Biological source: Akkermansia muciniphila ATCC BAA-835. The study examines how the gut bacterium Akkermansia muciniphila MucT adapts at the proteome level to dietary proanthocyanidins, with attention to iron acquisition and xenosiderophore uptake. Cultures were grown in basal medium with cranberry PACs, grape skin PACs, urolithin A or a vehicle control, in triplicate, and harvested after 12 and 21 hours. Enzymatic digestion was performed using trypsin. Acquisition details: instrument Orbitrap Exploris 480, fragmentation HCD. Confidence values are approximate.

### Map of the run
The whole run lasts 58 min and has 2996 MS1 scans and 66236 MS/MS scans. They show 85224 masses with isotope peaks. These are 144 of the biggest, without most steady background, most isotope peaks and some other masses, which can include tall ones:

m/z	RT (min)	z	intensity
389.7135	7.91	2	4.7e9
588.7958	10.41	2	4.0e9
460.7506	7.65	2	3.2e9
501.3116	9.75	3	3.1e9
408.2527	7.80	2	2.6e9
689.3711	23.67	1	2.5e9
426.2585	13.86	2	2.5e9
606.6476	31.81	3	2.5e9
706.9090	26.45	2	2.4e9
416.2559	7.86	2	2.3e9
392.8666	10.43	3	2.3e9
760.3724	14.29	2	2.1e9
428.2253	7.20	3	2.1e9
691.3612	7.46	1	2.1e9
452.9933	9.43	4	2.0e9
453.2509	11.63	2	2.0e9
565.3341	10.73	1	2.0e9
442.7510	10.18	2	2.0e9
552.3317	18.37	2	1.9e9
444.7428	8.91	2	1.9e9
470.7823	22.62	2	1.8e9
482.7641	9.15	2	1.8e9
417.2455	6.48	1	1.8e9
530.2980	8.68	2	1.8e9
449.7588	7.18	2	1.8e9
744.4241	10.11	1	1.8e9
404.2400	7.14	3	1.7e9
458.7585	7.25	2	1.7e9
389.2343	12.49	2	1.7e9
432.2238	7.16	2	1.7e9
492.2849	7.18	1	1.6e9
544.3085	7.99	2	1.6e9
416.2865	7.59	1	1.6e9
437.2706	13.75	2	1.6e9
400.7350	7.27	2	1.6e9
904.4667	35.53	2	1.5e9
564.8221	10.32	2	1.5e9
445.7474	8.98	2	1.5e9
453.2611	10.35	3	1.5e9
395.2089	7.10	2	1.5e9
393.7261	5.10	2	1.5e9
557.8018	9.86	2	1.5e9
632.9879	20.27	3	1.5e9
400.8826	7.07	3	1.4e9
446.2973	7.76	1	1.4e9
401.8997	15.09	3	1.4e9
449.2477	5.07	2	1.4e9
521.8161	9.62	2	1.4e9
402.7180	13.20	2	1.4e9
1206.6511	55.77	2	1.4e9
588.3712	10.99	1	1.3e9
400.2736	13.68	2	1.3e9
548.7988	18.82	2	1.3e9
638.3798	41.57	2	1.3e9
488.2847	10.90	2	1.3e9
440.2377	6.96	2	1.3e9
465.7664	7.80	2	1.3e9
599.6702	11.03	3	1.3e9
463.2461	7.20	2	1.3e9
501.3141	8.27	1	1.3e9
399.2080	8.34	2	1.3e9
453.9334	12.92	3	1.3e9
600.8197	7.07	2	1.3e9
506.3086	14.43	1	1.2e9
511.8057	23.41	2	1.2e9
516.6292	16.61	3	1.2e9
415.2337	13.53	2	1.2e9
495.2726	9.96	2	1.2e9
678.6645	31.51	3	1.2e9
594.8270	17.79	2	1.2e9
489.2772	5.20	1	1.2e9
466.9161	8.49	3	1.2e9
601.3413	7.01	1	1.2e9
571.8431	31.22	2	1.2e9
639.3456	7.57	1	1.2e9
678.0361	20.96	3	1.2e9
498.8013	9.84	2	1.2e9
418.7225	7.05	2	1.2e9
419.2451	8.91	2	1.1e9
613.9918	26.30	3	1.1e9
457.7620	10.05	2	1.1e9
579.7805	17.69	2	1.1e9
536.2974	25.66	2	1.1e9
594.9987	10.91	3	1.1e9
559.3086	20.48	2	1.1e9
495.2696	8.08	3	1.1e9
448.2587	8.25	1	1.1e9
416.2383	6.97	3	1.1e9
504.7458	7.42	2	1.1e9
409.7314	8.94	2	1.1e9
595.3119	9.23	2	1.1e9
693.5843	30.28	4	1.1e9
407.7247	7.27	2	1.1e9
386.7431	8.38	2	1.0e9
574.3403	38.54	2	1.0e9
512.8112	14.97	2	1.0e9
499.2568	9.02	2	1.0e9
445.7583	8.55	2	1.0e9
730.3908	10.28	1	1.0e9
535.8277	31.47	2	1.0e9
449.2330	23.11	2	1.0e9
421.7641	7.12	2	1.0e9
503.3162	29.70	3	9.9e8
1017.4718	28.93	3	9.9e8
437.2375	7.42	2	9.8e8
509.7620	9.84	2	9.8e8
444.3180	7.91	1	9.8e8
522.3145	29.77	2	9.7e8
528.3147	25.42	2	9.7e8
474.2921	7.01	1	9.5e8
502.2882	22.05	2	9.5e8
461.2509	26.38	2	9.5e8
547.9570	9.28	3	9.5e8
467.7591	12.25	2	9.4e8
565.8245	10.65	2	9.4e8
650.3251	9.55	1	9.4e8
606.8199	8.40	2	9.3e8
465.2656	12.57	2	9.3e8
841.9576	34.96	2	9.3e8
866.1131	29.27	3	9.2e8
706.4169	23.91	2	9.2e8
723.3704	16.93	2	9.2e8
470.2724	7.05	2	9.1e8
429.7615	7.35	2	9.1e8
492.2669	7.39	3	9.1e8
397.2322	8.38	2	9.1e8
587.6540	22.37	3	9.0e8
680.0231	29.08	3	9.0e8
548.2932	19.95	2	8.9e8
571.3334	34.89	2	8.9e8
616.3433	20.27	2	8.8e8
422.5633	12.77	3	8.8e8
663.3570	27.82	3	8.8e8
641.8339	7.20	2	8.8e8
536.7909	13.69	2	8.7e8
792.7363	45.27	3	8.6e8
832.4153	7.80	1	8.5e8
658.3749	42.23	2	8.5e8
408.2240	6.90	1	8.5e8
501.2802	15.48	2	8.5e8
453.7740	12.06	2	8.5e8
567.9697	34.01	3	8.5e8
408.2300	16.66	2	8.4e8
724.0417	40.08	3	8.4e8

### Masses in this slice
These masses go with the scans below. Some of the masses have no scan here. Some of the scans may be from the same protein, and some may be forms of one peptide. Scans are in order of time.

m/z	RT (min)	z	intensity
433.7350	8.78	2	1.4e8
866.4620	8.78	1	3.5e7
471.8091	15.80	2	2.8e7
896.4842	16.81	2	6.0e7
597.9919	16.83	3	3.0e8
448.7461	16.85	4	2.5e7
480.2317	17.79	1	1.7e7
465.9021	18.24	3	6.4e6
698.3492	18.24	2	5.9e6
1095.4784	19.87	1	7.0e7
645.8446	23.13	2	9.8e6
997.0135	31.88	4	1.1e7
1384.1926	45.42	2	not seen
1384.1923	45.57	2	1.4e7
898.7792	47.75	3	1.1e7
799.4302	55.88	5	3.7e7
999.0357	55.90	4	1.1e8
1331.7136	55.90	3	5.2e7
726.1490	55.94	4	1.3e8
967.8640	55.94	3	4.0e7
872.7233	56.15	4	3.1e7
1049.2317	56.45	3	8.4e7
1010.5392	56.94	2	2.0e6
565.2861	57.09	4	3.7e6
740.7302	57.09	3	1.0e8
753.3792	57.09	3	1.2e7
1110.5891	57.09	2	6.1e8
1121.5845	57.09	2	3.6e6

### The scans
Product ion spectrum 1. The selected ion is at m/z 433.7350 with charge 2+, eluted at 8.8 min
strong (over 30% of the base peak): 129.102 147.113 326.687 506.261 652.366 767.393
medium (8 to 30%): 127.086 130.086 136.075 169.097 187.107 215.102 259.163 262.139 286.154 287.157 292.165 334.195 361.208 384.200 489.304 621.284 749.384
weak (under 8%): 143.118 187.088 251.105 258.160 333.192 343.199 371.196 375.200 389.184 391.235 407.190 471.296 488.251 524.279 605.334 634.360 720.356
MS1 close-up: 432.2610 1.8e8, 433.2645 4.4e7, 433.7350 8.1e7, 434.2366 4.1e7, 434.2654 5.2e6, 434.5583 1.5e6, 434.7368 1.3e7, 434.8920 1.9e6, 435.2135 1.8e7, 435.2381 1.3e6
Assigned peaks: 147.11 y1+ +K, 262.14 y2+ +D, 361.21 y3+ +V, 489.30 y4+ +K, 652.37 y5+ +Y, 326.69 y5++, 767.39 y6+ +D, 384.20 y6++, 215.10 b2+ +VD, 506.26 b4+ +YK, 605.33 b5+ +V, 720.36 b6+ +D, 129.10 y1-H2O+, 130.09 y1-NH3+, 343.20 y3-H2O+, 471.30 y4-H2O+, 634.36 y5-H2O+, 749.38 y6-H2O+, 488.25 b4-H2O+, 187.11 a2+, 292.17 YK internal, 391.24 YKV internal, 407.19 DYK internal, 136.08 imm(Y)
Suggested sequence: VDYKVDK, probability 0.99
Source protein: Large ribosomal subunit protein uL1 (rplA, B2UQY5)

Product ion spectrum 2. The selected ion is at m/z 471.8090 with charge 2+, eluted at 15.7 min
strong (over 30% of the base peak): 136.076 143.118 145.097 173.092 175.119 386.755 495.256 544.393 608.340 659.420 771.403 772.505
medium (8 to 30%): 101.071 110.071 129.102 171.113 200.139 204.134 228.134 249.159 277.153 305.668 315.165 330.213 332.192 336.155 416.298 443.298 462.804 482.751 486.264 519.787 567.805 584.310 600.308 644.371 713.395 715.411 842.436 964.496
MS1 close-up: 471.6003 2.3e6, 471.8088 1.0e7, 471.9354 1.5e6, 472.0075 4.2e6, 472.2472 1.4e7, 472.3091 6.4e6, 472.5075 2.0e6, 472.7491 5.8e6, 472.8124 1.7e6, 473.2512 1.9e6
Assigned peaks: 175.12 y1+ +R, 416.30 y3+ +LK, 544.39 y4+ +K, 659.42 y5+ +D, 330.21 y5++, 772.51 y6+ +I, 386.76 y6++, 443.30 y7++ +L, 171.11 b2+ +GL, 143.12 a2+, 462.80 precursor-H2O++
Suggested sequence: GLIDKLKR, probability 0.99
Source protein: Phage holin family protein (Amuc_0163, B2ULW3)
Probably co-isolated: LHDKGSIGIGGHINPVDR [z=4] - 486.26 y4+, 600.31 y5+, 713.40 y6+, 964.50 y9+

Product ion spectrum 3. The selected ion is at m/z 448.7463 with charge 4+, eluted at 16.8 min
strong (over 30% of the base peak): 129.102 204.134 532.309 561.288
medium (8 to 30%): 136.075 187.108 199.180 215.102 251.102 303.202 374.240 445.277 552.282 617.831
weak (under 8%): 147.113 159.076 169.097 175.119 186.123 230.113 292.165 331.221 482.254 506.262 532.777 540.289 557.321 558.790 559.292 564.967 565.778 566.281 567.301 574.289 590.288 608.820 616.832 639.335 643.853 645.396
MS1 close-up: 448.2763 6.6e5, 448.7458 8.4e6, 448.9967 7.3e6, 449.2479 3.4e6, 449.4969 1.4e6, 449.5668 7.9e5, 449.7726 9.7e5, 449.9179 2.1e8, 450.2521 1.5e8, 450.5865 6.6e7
Relative to scan 1, this peptide measures about 925.50 Da heavier. The peaks in common include that scan's b2+, b4+ and y1+.
Assigned peaks: 147.11 y1+ +K, 204.13 y2+ +G, 303.20 y3+ +V, 374.24 y4+ +A, 445.28 y5+ +A, 532.31 y6+ +S, 645.40 y7+ +I, 643.85 y13++, 564.97 y16+++ +DYK, 215.10 b2+ +VD, 506.26 b4+ +YK, 574.29 b10++, 129.10 y1-H2O+, 186.12 y2-H2O+, 565.78 b10-NH3++, 187.11 a2+, 230.11 SAA internal, 136.08 imm(Y), 566.28 b10-NH3++ M+1
Suggested sequence: VDYKVDKNANISAAVGK, probability 0.99
Source protein: Large ribosomal subunit protein uL1 (rplA, B2UQY5)

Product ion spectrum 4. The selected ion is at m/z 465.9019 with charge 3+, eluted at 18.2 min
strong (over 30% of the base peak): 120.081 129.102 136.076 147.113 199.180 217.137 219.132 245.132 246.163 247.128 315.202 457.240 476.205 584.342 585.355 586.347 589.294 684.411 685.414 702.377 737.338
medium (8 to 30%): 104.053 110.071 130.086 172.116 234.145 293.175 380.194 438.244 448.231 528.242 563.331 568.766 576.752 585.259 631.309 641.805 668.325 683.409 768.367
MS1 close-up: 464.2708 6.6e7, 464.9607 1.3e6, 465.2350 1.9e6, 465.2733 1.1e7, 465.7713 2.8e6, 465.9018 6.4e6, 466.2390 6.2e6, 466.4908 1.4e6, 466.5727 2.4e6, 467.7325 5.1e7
Assigned peaks: 147.11 y1+ +K, 234.15 y2+ +S, 631.31 y5+ +SFY, 768.37 y6+ +H, 528.24 y9++ +GTE, 585.26 y10++ +N, 641.81 y11++ +L, 129.10 y1-H2O+, 130.09 y1-NH3+, 576.75 y10-NH3++, 199.18 a2+, 110.07 imm(H), 120.08 imm(F), 136.08 imm(Y)
Suggested sequence: LLNGTEHSFYSK, probability 0.99
Source protein: Glycerol-3-phosphate acyltransferase (plsY, B2UQ95)

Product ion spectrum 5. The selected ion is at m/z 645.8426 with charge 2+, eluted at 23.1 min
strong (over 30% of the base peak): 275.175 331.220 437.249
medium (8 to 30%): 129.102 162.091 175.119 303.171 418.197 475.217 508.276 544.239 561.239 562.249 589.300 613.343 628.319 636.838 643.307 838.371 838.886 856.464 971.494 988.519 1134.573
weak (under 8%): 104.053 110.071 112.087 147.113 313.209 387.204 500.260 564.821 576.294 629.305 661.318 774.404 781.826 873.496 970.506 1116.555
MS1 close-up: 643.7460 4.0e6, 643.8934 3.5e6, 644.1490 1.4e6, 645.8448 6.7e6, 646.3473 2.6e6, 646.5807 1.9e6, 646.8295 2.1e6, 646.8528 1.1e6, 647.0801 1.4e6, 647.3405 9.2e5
Assigned peaks: -
Suggested sequence: no reliable match

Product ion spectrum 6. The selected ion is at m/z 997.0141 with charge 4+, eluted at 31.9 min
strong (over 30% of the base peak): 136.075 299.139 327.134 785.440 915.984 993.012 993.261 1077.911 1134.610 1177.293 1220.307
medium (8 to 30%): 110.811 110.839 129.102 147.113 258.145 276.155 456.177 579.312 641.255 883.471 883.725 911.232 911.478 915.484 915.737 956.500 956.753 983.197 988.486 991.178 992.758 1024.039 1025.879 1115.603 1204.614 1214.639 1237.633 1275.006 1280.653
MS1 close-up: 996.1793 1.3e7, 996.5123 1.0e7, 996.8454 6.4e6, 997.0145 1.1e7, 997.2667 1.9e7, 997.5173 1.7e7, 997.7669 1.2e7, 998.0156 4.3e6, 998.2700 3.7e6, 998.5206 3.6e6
Assigned peaks: -
Suggested sequence: no confident match

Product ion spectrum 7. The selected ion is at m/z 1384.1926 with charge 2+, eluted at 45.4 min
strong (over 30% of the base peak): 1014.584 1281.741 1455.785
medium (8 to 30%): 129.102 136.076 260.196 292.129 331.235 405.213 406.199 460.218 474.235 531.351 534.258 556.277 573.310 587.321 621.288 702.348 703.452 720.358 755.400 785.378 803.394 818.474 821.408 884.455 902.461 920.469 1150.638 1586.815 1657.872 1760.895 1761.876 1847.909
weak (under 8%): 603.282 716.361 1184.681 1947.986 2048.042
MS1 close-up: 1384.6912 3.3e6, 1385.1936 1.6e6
Assigned peaks: 260.20 y2+ +KL, 331.24 y3+ +A, 531.35 y5+ +SI, 818.47 y8+ +DTA, 1014.58 y10+ +PV, 1184.68 y12+ +GL, 1281.74 y13+ +P, 1455.79 y14+ +C[+71.0371], 1586.82 y15+ +M, 1657.87 y16+ +A, 1760.90 y17+ +C, 1847.91 y18+ +S, 2048.04 y20+ +TV, 292.13 b3+ +GAY, 405.21 b4+ +I, 534.26 b5+ +E, 621.29 b6+ +S, 720.36 b7+ +V, 821.41 b8+ +T, 920.47 b9+ +V, 603.28 b6-H2O+, 702.35 b7-H2O+, 803.39 b8-H2O+, 902.46 b9-H2O+, 406.20 YIE internal, 136.08 imm(Y)
Suggested sequence: GAYIESVTVSCAMC[+71.0371]PGLPVDTASIAKL, probability 0.90
Source protein: Large ribosomal subunit protein uL1 (rplA, B2UQY5)

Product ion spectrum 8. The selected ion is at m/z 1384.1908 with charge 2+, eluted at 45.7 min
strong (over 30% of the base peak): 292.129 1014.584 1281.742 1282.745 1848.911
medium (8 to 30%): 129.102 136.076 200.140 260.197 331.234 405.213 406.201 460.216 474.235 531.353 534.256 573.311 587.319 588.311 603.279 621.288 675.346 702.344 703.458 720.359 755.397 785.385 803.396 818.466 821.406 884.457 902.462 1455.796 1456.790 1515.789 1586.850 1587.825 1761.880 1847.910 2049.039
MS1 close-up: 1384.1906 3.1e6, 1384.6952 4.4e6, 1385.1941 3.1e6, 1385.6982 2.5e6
Same precursor as scan 7 and at about the same time. Shared peaks include that scan's y2+, y3+, y5+, y8+, y10+, y13+, y14+ and y18+.
Assigned peaks: 260.20 y2+ +KL, 331.23 y3+ +A, 531.35 y5+ +SI, 818.47 y8+ +DTA, 1014.58 y10+ +PV, 1281.74 y13+ +PGL, 1455.80 y14+ +C[+71.0371], 1847.91 y18+, 292.13 b3+ +GAY, 405.21 b4+ +I, 534.26 b5+ +E, 621.29 b6+ +S, 720.36 b7+ +V, 821.41 b8+ +T, 603.28 b6-H2O+, 702.34 b7-H2O+, 803.40 b8-H2O+, 902.46 b9-H2O+, 200.14 AK internal, 136.08 imm(Y), 1282.75 y13+ M+1, 1456.79 y14+ M+1
Suggested sequence: GAYIESVTVSCAMC[+71.0371]PGLPVDTASIAKL, probability 0.70
Source protein: Large ribosomal subunit protein uL1 (rplA, B2UQY5), if the peptide is right

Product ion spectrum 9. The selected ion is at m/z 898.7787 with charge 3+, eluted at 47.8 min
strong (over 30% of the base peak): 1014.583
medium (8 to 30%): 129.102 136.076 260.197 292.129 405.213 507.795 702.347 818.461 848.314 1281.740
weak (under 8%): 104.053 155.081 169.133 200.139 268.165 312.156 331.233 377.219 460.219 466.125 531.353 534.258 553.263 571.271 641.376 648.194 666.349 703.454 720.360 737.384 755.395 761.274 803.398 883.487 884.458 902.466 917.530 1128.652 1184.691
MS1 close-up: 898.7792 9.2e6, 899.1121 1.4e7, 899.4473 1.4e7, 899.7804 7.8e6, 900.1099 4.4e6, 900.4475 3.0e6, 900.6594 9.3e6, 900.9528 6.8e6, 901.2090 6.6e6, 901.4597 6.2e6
Compared with scan 7, the neutral mass is about 73.06 Da lighter. Shared peaks include scan 7's b7+, y2+, y3+, y5+, y8+, y10+, y12+ and y13+.
Assigned peaks: 260.20 y2+ +KL, 331.23 y3+ +A, 531.35 y5+ +SI, 818.46 y8+ +DTA, 917.53 y9+ +V, 1014.58 y10+ +P, 507.80 y10++, 1184.69 y12+ +GL, 1281.74 y13+ +P, 641.38 y13++, 292.13 b3+ +GAY, 405.21 b4+ +I, 534.26 b5+ +E, 720.36 b7+ +SV, 803.40 b8+ +T[-18.0106], 902.47 b9+ +V, 702.35 b7-H2O+, 884.46 b9-H2O+, 377.22 a4+, 155.08 PG internal, 200.14 AK internal, 268.17 PGL internal, 312.16 PVD internal, 571.27 PVDTAS internal, 104.05 imm(M), 136.08 imm(Y)
Suggested sequence: GAYIESVT[-18.0106]VSCAM[+15.9949]CPGLPVDTASIAKL, probability 0.70 or GAYIESVTVS[-18.0106]CAM[+15.9949]CPGLPVDTASIAKL, probability 0.10 or GAYIES[-18.0106]VTVSCAM[+15.9949]CPGLPVDTASIAKL, probability 0.05
Source protein: Large ribosomal subunit protein uL1 (rplA, B2UQY5)

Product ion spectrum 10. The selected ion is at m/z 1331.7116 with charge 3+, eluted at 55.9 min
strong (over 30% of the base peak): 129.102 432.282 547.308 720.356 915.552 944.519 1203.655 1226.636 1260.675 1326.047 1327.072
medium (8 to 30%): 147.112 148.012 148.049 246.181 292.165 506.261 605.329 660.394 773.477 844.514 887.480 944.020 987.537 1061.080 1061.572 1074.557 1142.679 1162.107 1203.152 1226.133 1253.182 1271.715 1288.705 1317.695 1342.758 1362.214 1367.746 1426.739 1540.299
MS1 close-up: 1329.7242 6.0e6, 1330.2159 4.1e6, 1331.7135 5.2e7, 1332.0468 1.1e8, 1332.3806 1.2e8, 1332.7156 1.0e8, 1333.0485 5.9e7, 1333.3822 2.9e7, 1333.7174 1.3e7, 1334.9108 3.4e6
Compared with scan 1, the neutral mass is about 3126.66 Da heavier. Recurring here: that scan's b4+, b5+, b6+ and y1+.
Assigned peaks: 147.11 y1+ +K, 246.18 y2+ +V, 432.28 y4+ +SV, 547.31 y5+ +D, 660.39 y6+ +I, 773.48 y7+ +L, 844.51 y8+ +A, 915.55 y9+ +A, 1142.68 y11+ +NI, 1271.72 y12+ +E, 1342.76 y13+ +A, 1203.15 y23++, 506.26 b4+, 605.33 b5+ +V, 720.36 b6+ +D, 887.48 b17++, 944.02 b18++ +L, 987.54 b19++ +S, 1061.08 b20++ +F, 1226.13 b23++ +SNE, 129.10 y1-H2O+, 1326.05 precursor-NH3+++, 292.17 YK internal, 944.52 b18++ M+1, 1203.66 y23++ M+1, 1226.64 b23++ M+1
Suggested sequence: VDYKVDKNANISAAVGKLSFSNESIAENIAALIDSVVK, probability 0.99
Source protein: Large ribosomal subunit protein uL1 (rplA, B2UQY5)

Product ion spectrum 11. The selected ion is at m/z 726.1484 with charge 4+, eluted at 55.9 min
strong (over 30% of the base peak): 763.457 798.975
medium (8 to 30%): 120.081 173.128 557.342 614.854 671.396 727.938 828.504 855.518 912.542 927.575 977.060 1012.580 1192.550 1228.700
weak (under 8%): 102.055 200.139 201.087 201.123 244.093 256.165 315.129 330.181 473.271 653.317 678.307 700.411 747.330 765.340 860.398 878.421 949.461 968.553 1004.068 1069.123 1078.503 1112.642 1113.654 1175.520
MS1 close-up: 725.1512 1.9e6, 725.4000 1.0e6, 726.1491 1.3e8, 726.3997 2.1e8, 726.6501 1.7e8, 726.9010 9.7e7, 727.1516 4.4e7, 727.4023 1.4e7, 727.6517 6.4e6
Assigned peaks: 473.27 y5+, 700.41 y7+ +AR, 828.50 y8+ +K, 927.58 y9+ +V, 557.34 y11++ +SV, 1228.70 y12+ +D, 614.85 y12++, 671.40 y13++ +I, 727.94 y14++ +L, 763.46 y15++ +A, 798.98 y16++ +A, 855.52 y17++ +I, 912.54 y18++ +N, 977.06 y19++ +E, 1012.58 y20++ +A, 1069.12 y21++ +I, 1112.64 y22++ +S, 201.12 b2+ +LS, 678.31 b6+, 765.34 b7+ +S, 878.42 b8+ +I, 949.46 b9+ +A, 1078.50 b10+ +E, 1192.55 b11+ +N, 200.14 y2-H2O+, 968.55 y19-NH3++, 1004.07 y20-NH3++, 330.18 b3-H2O+, 747.33 b7-H2O+, 1175.52 b11-NH3+, 173.13 a2+, 201.09 AE internal, 244.09 NE internal, 256.17 IAA internal, 315.13 AEN internal, 102.06 imm(E), 120.08 imm(F)
Suggested sequence: LSFSNESIAENIAALIDSVVKARPASAK, probability 0.99
Source protein: Large ribosomal subunit protein uL1 (rplA, B2UQY5)

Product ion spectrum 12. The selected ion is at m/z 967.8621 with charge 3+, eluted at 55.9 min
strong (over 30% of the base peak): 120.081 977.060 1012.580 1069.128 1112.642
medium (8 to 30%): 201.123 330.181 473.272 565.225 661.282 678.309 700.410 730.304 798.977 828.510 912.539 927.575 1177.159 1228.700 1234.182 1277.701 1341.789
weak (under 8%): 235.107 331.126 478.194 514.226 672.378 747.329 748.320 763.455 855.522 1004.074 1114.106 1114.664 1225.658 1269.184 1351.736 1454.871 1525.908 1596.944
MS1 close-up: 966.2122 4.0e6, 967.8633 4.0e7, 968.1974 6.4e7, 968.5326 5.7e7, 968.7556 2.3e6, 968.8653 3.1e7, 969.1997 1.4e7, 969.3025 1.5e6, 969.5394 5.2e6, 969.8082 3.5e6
Same neutral mass as scan 11, in a different charge state and at about the same time. Recurring here: that scan's y15++, y16++, y17++, y18++, y19++, y20++, y21++ and y22++.
Assigned peaks: 473.27 y5+, 700.41 y7+ +AR, 828.51 y8+ +K, 927.58 y9+ +V, 1228.70 y12+ +DSV, 1341.79 y13+ +I, 1454.87 y14+ +L, 1525.91 y15+ +A, 763.46 y15++, 1596.94 y16+ +A, 798.98 y16++, 855.52 y17++ +I, 912.54 y18++ +N, 977.06 y19++ +E, 1012.58 y20++ +A, 1069.13 y21++ +I, 1112.64 y22++ +S, 1177.16 y23++ +E, 1234.18 y24++ +N, 1277.70 y25++ +S, 201.12 b2+ +LS, 678.31 b6+, 1004.07 y20-NH3++, 1225.66 y24-NH3++, 1269.18 y25-NH3++, 330.18 b3-H2O+, 661.28 b6-NH3+, 747.33 b7-H2O+, 748.32 b7-NH3+, 235.11 SF internal, 331.13 SNE internal, 478.19 FSNE internal, 120.08 imm(F)
Suggested sequence: LSFSNESIAENIAALIDSVVKARPASAK, probability 0.99
Source protein: Large ribosomal subunit protein uL1 (rplA, B2UQY5)

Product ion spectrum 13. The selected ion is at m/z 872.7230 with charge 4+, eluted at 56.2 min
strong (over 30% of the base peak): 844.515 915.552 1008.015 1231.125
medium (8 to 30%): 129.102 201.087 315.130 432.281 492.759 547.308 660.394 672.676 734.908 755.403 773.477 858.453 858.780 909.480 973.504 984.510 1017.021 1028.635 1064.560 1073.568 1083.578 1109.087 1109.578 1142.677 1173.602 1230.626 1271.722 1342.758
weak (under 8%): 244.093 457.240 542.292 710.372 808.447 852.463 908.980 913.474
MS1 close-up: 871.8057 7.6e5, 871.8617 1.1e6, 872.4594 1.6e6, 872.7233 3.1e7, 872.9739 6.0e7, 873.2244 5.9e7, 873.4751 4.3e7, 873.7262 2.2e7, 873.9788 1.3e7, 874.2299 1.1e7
Relative to scan 10, the neutral mass is about 505.25 Da lighter. Recurring here: that scan's y5+, y6+, y7+, y8+, y9+, y11+, y12+ and y13+. Moved by the same mass, divided by the ion's charge: that scan's b19++ to 734.91 (b15++ here), b20++ to 808.45 (b16++ here), b23++ to 973.50 (b19++ here).
Assigned peaks: 432.28 y4+, 547.31 y5+ +D, 660.39 y6+ +I, 773.48 y7+ +L, 844.52 y8+ +A, 915.55 y9+ +A, 1028.64 y10+ +I, 1142.68 y11+ +N, 1271.72 y12+ +E, 1342.76 y13+ +A, 457.24 b4+, 755.40 b7+ +ANI, 913.47 b9+ +SA, 984.51 b10+ +A, 492.76 b10++, 1083.58 b11+ +V, 542.29 b11++, 734.91 b15++, 808.45 b16++ +F, 908.98 b18++ +SN, 973.50 b19++ +E, 1017.02 b20++ +S, 1073.57 b21++ +I, 1109.09 b22++ +A, 1173.60 b23++ +E, 1230.63 b24++ +N, 858.45 b25+++ +I, 129.10 y1-H2O+, 1008.02 b20-H2O++, 1064.56 b21-H2O++, 201.09 AE internal, 244.09 NE internal, 315.13 AEN internal, 858.78 b25+++ M+1, 909.48 b18++ M+1, 1231.13 b24++ M+1
Suggested sequence: VDKNANISAAVGKLSFSNESIAENIAALIDSVVK, probability 0.99
Source protein: Large ribosomal subunit protein uL1 (rplA, B2UQY5)

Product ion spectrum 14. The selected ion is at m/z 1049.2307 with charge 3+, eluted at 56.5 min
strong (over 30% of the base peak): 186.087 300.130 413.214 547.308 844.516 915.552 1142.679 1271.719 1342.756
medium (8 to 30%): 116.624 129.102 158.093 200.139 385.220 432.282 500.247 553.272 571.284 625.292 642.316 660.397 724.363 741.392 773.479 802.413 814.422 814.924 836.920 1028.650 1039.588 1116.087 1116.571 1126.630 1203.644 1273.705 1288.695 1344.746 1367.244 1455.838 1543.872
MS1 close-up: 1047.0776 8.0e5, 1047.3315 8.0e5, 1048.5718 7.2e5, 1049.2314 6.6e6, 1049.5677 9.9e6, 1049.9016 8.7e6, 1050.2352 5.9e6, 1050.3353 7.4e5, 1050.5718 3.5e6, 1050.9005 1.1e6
Relative to scan 13, this peptide measures about 342.19 Da lighter. The peaks in common include scan 13's y6+, y7+, y8+, y9+, y10+, y11+, y12+ and y13+. Shifted by that mass, divided by the ion's charge: that scan's b7+ to 413.21 (b4+ here), b9+ to 571.28 (b6+ here), b10+ to 642.32 (b7+ here), b11+ to 741.39 (b8+ here), b19++ to 802.41 (b16++ here).
Assigned peaks: 432.28 y4+, 547.31 y5+ +D, 660.40 y6+ +I, 773.48 y7+ +L, 844.52 y8+ +A, 915.55 y9+ +A, 1028.65 y10+ +I, 1142.68 y11+ +N, 1271.72 y12+ +E, 1342.76 y13+ +A, 1455.84 y14+ +I, 1367.24 y27++, 186.09 b2+ +NA, 300.13 b3+ +N, 413.21 b4+ +I, 500.25 b5+ +S, 571.28 b6+ +A, 642.32 b7+ +A, 741.39 b8+ +V, 1039.59 b11+ +GKL, 1126.63 b12+ +S, 1273.71 b13+ +F, 802.41 b16++ +SNE, 129.10 y1-H2O+, 553.27 b6-H2O+, 625.29 b7-NH3+, 724.36 b8-NH3+, 836.92 b17-H2O++, 158.09 a2+, 385.22 a4+
Suggested sequence: NANISAAVGKLSFSNESIAENIAALIDSVVK, probability 0.99
Source protein: Large ribosomal subunit protein uL1 (rplA, B2UQY5)

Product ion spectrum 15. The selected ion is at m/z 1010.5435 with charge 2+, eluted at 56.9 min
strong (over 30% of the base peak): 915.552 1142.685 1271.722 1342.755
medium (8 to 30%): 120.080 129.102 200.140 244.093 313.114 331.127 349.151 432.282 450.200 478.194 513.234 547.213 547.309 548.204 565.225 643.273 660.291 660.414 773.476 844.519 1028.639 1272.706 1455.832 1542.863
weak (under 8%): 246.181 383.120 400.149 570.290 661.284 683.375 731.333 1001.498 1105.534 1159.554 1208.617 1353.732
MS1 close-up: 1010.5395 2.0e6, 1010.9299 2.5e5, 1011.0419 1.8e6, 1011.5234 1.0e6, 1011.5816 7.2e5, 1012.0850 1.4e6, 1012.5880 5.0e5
Against scan 14, the neutral mass is about 1125.60 Da lighter. Shared peaks include scan 14's y7+, y8+, y9+, y10+, y11+, y12+, y13+ and y14+.
Assigned peaks: 246.18 y2+ +VK, 432.28 y4+ +SV, 547.31 y5+ +D, 773.48 y7+ +LI, 844.52 y8+ +A, 915.55 y9+ +A, 1028.64 y10+ +I, 1142.69 y11+ +N, 1271.72 y12+ +E, 1342.76 y13+ +A, 1455.83 y14+ +I, 1542.86 y15+ +S, 349.15 b3+ +FSN, 478.19 b4+ +E, 565.23 b5+ +S, 129.10 y1-H2O+, 547.21 b5-H2O+, 548.20 b5-NH3+, 660.29 b6-H2O+, 661.28 b6-NH3+, 731.33 b7-H2O+, 450.20 a4+, 244.09 NE internal, 313.11 SNE-H2O internal, 331.13 SNE internal, 120.08 imm(F)
Suggested sequence: FSNESIAENIAALIDSVVK, probability 0.90
Source protein: Large ribosomal subunit protein uL1 (rplA, B2UQY5)

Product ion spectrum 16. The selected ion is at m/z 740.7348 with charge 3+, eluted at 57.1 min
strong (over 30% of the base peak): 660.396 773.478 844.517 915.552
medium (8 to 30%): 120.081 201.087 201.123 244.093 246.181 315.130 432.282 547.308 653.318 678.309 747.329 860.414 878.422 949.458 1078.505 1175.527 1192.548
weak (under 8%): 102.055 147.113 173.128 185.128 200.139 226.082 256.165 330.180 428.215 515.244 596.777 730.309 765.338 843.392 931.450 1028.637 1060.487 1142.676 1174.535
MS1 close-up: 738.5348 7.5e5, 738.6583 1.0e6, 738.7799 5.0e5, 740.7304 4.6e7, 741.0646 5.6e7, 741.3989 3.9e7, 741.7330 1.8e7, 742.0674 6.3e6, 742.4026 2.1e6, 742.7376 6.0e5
Compared with scan 15, this peptide measures about 200.11 Da heavier. Recurring here: that scan's y2+, y4+, y5+, y7+, y8+, y9+, y10+ and y11+. Moved by the same mass: that scan's b4+ to 678.31 (b6+ here), b5+ to 765.34 (b7+ here).
Assigned peaks: 147.11 y1+ +K, 246.18 y2+ +V, 173.13 y3++ +V, 432.28 y4+ +S, 547.31 y5+ +D, 660.40 y6+ +I, 773.48 y7+ +L, 844.52 y8+ +A, 915.55 y9+ +A, 1028.64 y10+ +I, 1142.68 y11+ +N, 201.12 b2+ +LS, 678.31 b6+, 765.34 b7+ +S, 878.42 b8+ +I, 949.46 b9+ +A, 1078.51 b10+ +E, 1192.55 b11+ +N, 330.18 b3-H2O+, 747.33 b7-H2O+, 860.41 b8-H2O+, 931.45 b9-H2O+, 1060.49 b10-H2O+, 1174.54 b11-H2O+, 1175.53 b11-NH3+, 185.13 IA internal, 201.09 AE internal, 226.08 NE-H2O internal, 244.09 NE internal, 256.17 IAA internal, 315.13 AEN internal, 428.22 IAEN internal, 102.06 imm(E), 120.08 imm(F)
Suggested sequence: LSFSNESIAENIAALIDSVVK, probability 0.99
Source protein: Large ribosomal subunit protein uL1 (rplA, B2UQY5)

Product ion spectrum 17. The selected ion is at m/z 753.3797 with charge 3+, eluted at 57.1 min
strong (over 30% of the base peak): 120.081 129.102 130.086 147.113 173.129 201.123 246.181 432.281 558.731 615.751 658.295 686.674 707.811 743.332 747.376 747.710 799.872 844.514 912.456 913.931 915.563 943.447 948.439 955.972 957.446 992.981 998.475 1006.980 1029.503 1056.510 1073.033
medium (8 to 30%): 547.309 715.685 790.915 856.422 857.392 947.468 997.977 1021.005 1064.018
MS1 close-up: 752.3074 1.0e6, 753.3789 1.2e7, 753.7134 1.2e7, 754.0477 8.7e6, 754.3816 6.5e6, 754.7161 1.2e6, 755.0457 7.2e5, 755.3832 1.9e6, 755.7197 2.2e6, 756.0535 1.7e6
Compared with scan 16, the neutral mass is about 37.93 Da heavier. Recurring here: scan 16's b2+, y1+, y2+, y3++, y4+, y5+ and y8+.
Assigned peaks: 147.11 y1+ +K, 246.18 y2+ +V, 173.13 y3++ +V, 432.28 y4+ +S, 547.31 y5+ +D, 844.51 y8+ +ALI, 790.92 y15++, 912.46 y17++ +NE, 955.97 y18++ +S, 1029.50 y19++ +F, 686.67 y19+++, 715.69 y20+++ +S, 201.12 b2+ +LS, 129.10 y1-H2O+, 130.09 y1-NH3+, 1064.02 y20-H2O++, 747.38 precursor-H2O+++, 747.71 precursor-NH3+++, 120.08 imm(F)
Suggested sequence: LSFSNESIAENIAALIDSVVK plus a calcium ion in place of two protons (+37.947 Da), site not determined, probability 0.90
Source protein: Large ribosomal subunit protein uL1 (rplA, B2UQY5)

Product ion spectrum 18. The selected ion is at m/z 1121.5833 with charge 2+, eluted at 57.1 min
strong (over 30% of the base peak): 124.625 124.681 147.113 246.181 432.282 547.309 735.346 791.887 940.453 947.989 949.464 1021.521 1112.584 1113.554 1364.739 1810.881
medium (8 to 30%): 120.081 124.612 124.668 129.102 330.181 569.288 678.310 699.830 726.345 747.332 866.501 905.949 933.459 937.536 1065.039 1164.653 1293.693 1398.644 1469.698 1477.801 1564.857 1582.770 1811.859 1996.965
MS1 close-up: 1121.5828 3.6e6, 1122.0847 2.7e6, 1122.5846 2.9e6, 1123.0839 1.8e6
Assigned peaks: -
Suggested sequence: unassigned

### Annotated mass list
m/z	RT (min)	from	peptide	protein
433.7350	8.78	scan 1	VDYKVDK	rplA
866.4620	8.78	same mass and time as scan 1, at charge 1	VDYKVDK	rplA
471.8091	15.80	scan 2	GLIDKLKR	Phage holin family protein (B2ULW3)
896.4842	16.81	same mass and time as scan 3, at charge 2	VDYKVDKNANISAAVGK	rplA
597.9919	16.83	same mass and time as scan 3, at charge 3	VDYKVDKNANISAAVGK	rplA
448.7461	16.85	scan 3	VDYKVDKNANISAAVGK	rplA
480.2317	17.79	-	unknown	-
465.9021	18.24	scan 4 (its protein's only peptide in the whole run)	LLNGTEHSFYSK	plsY (rests on one peptide)
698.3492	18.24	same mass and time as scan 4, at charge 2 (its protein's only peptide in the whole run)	LLNGTEHSFYSK	plsY (rests on one peptide)
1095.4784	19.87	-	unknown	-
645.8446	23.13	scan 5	unknown	-
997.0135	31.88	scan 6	unknown	-
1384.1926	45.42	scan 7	GAYIESVTVSCAMC[+71.0371]PGLPVDTASIAKL	rplA
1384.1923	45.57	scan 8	GAYIESVTVSCAMC[+71.0371]PGLPVDTASIAKL (uncertain)	rplA, if the peptide is right
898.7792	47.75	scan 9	GAYIESVT[-18.0106]VSCAM[+15.9949]CPGLPVDTASIAKL (site uncertain)	rplA
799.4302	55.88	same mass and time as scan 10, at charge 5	VDYKVDKNANISAAVGKLSFSNESIAENIAALIDSVVK	rplA
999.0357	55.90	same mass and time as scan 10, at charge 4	VDYKVDKNANISAAVGKLSFSNESIAENIAALIDSVVK	rplA
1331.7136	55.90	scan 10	VDYKVDKNANISAAVGKLSFSNESIAENIAALIDSVVK	rplA
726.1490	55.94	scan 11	LSFSNESIAENIAALIDSVVKARPASAK	rplA
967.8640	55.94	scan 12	LSFSNESIAENIAALIDSVVKARPASAK	rplA
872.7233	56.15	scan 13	VDKNANISAAVGKLSFSNESIAENIAALIDSVVK	rplA
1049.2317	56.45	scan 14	NANISAAVGKLSFSNESIAENIAALIDSVVK	rplA
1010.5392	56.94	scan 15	FSNESIAENIAALIDSVVK	rplA
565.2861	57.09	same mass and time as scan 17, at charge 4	LSFSNESIAENIAALIDSVVK plus a calcium ion in place of two protons (+37.947 Da), site not determined	rplA
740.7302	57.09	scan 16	LSFSNESIAENIAALIDSVVK	rplA
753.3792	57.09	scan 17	LSFSNESIAENIAALIDSVVK plus a calcium ion in place of two protons (+37.947 Da), site not determined	rplA
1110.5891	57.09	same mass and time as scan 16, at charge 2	LSFSNESIAENIAALIDSVVK	rplA
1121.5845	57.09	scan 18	unknown	-

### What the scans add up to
- Scans 1, 3, 7, 9, 10, 11, 12, 13, 14, 15, 16 and 17: 9 peptides of Large ribosomal subunit protein uL1 (rplA, B2UQY5). These scans cover residues 162-233 of its 233 residues. Scan 8 may belong here too.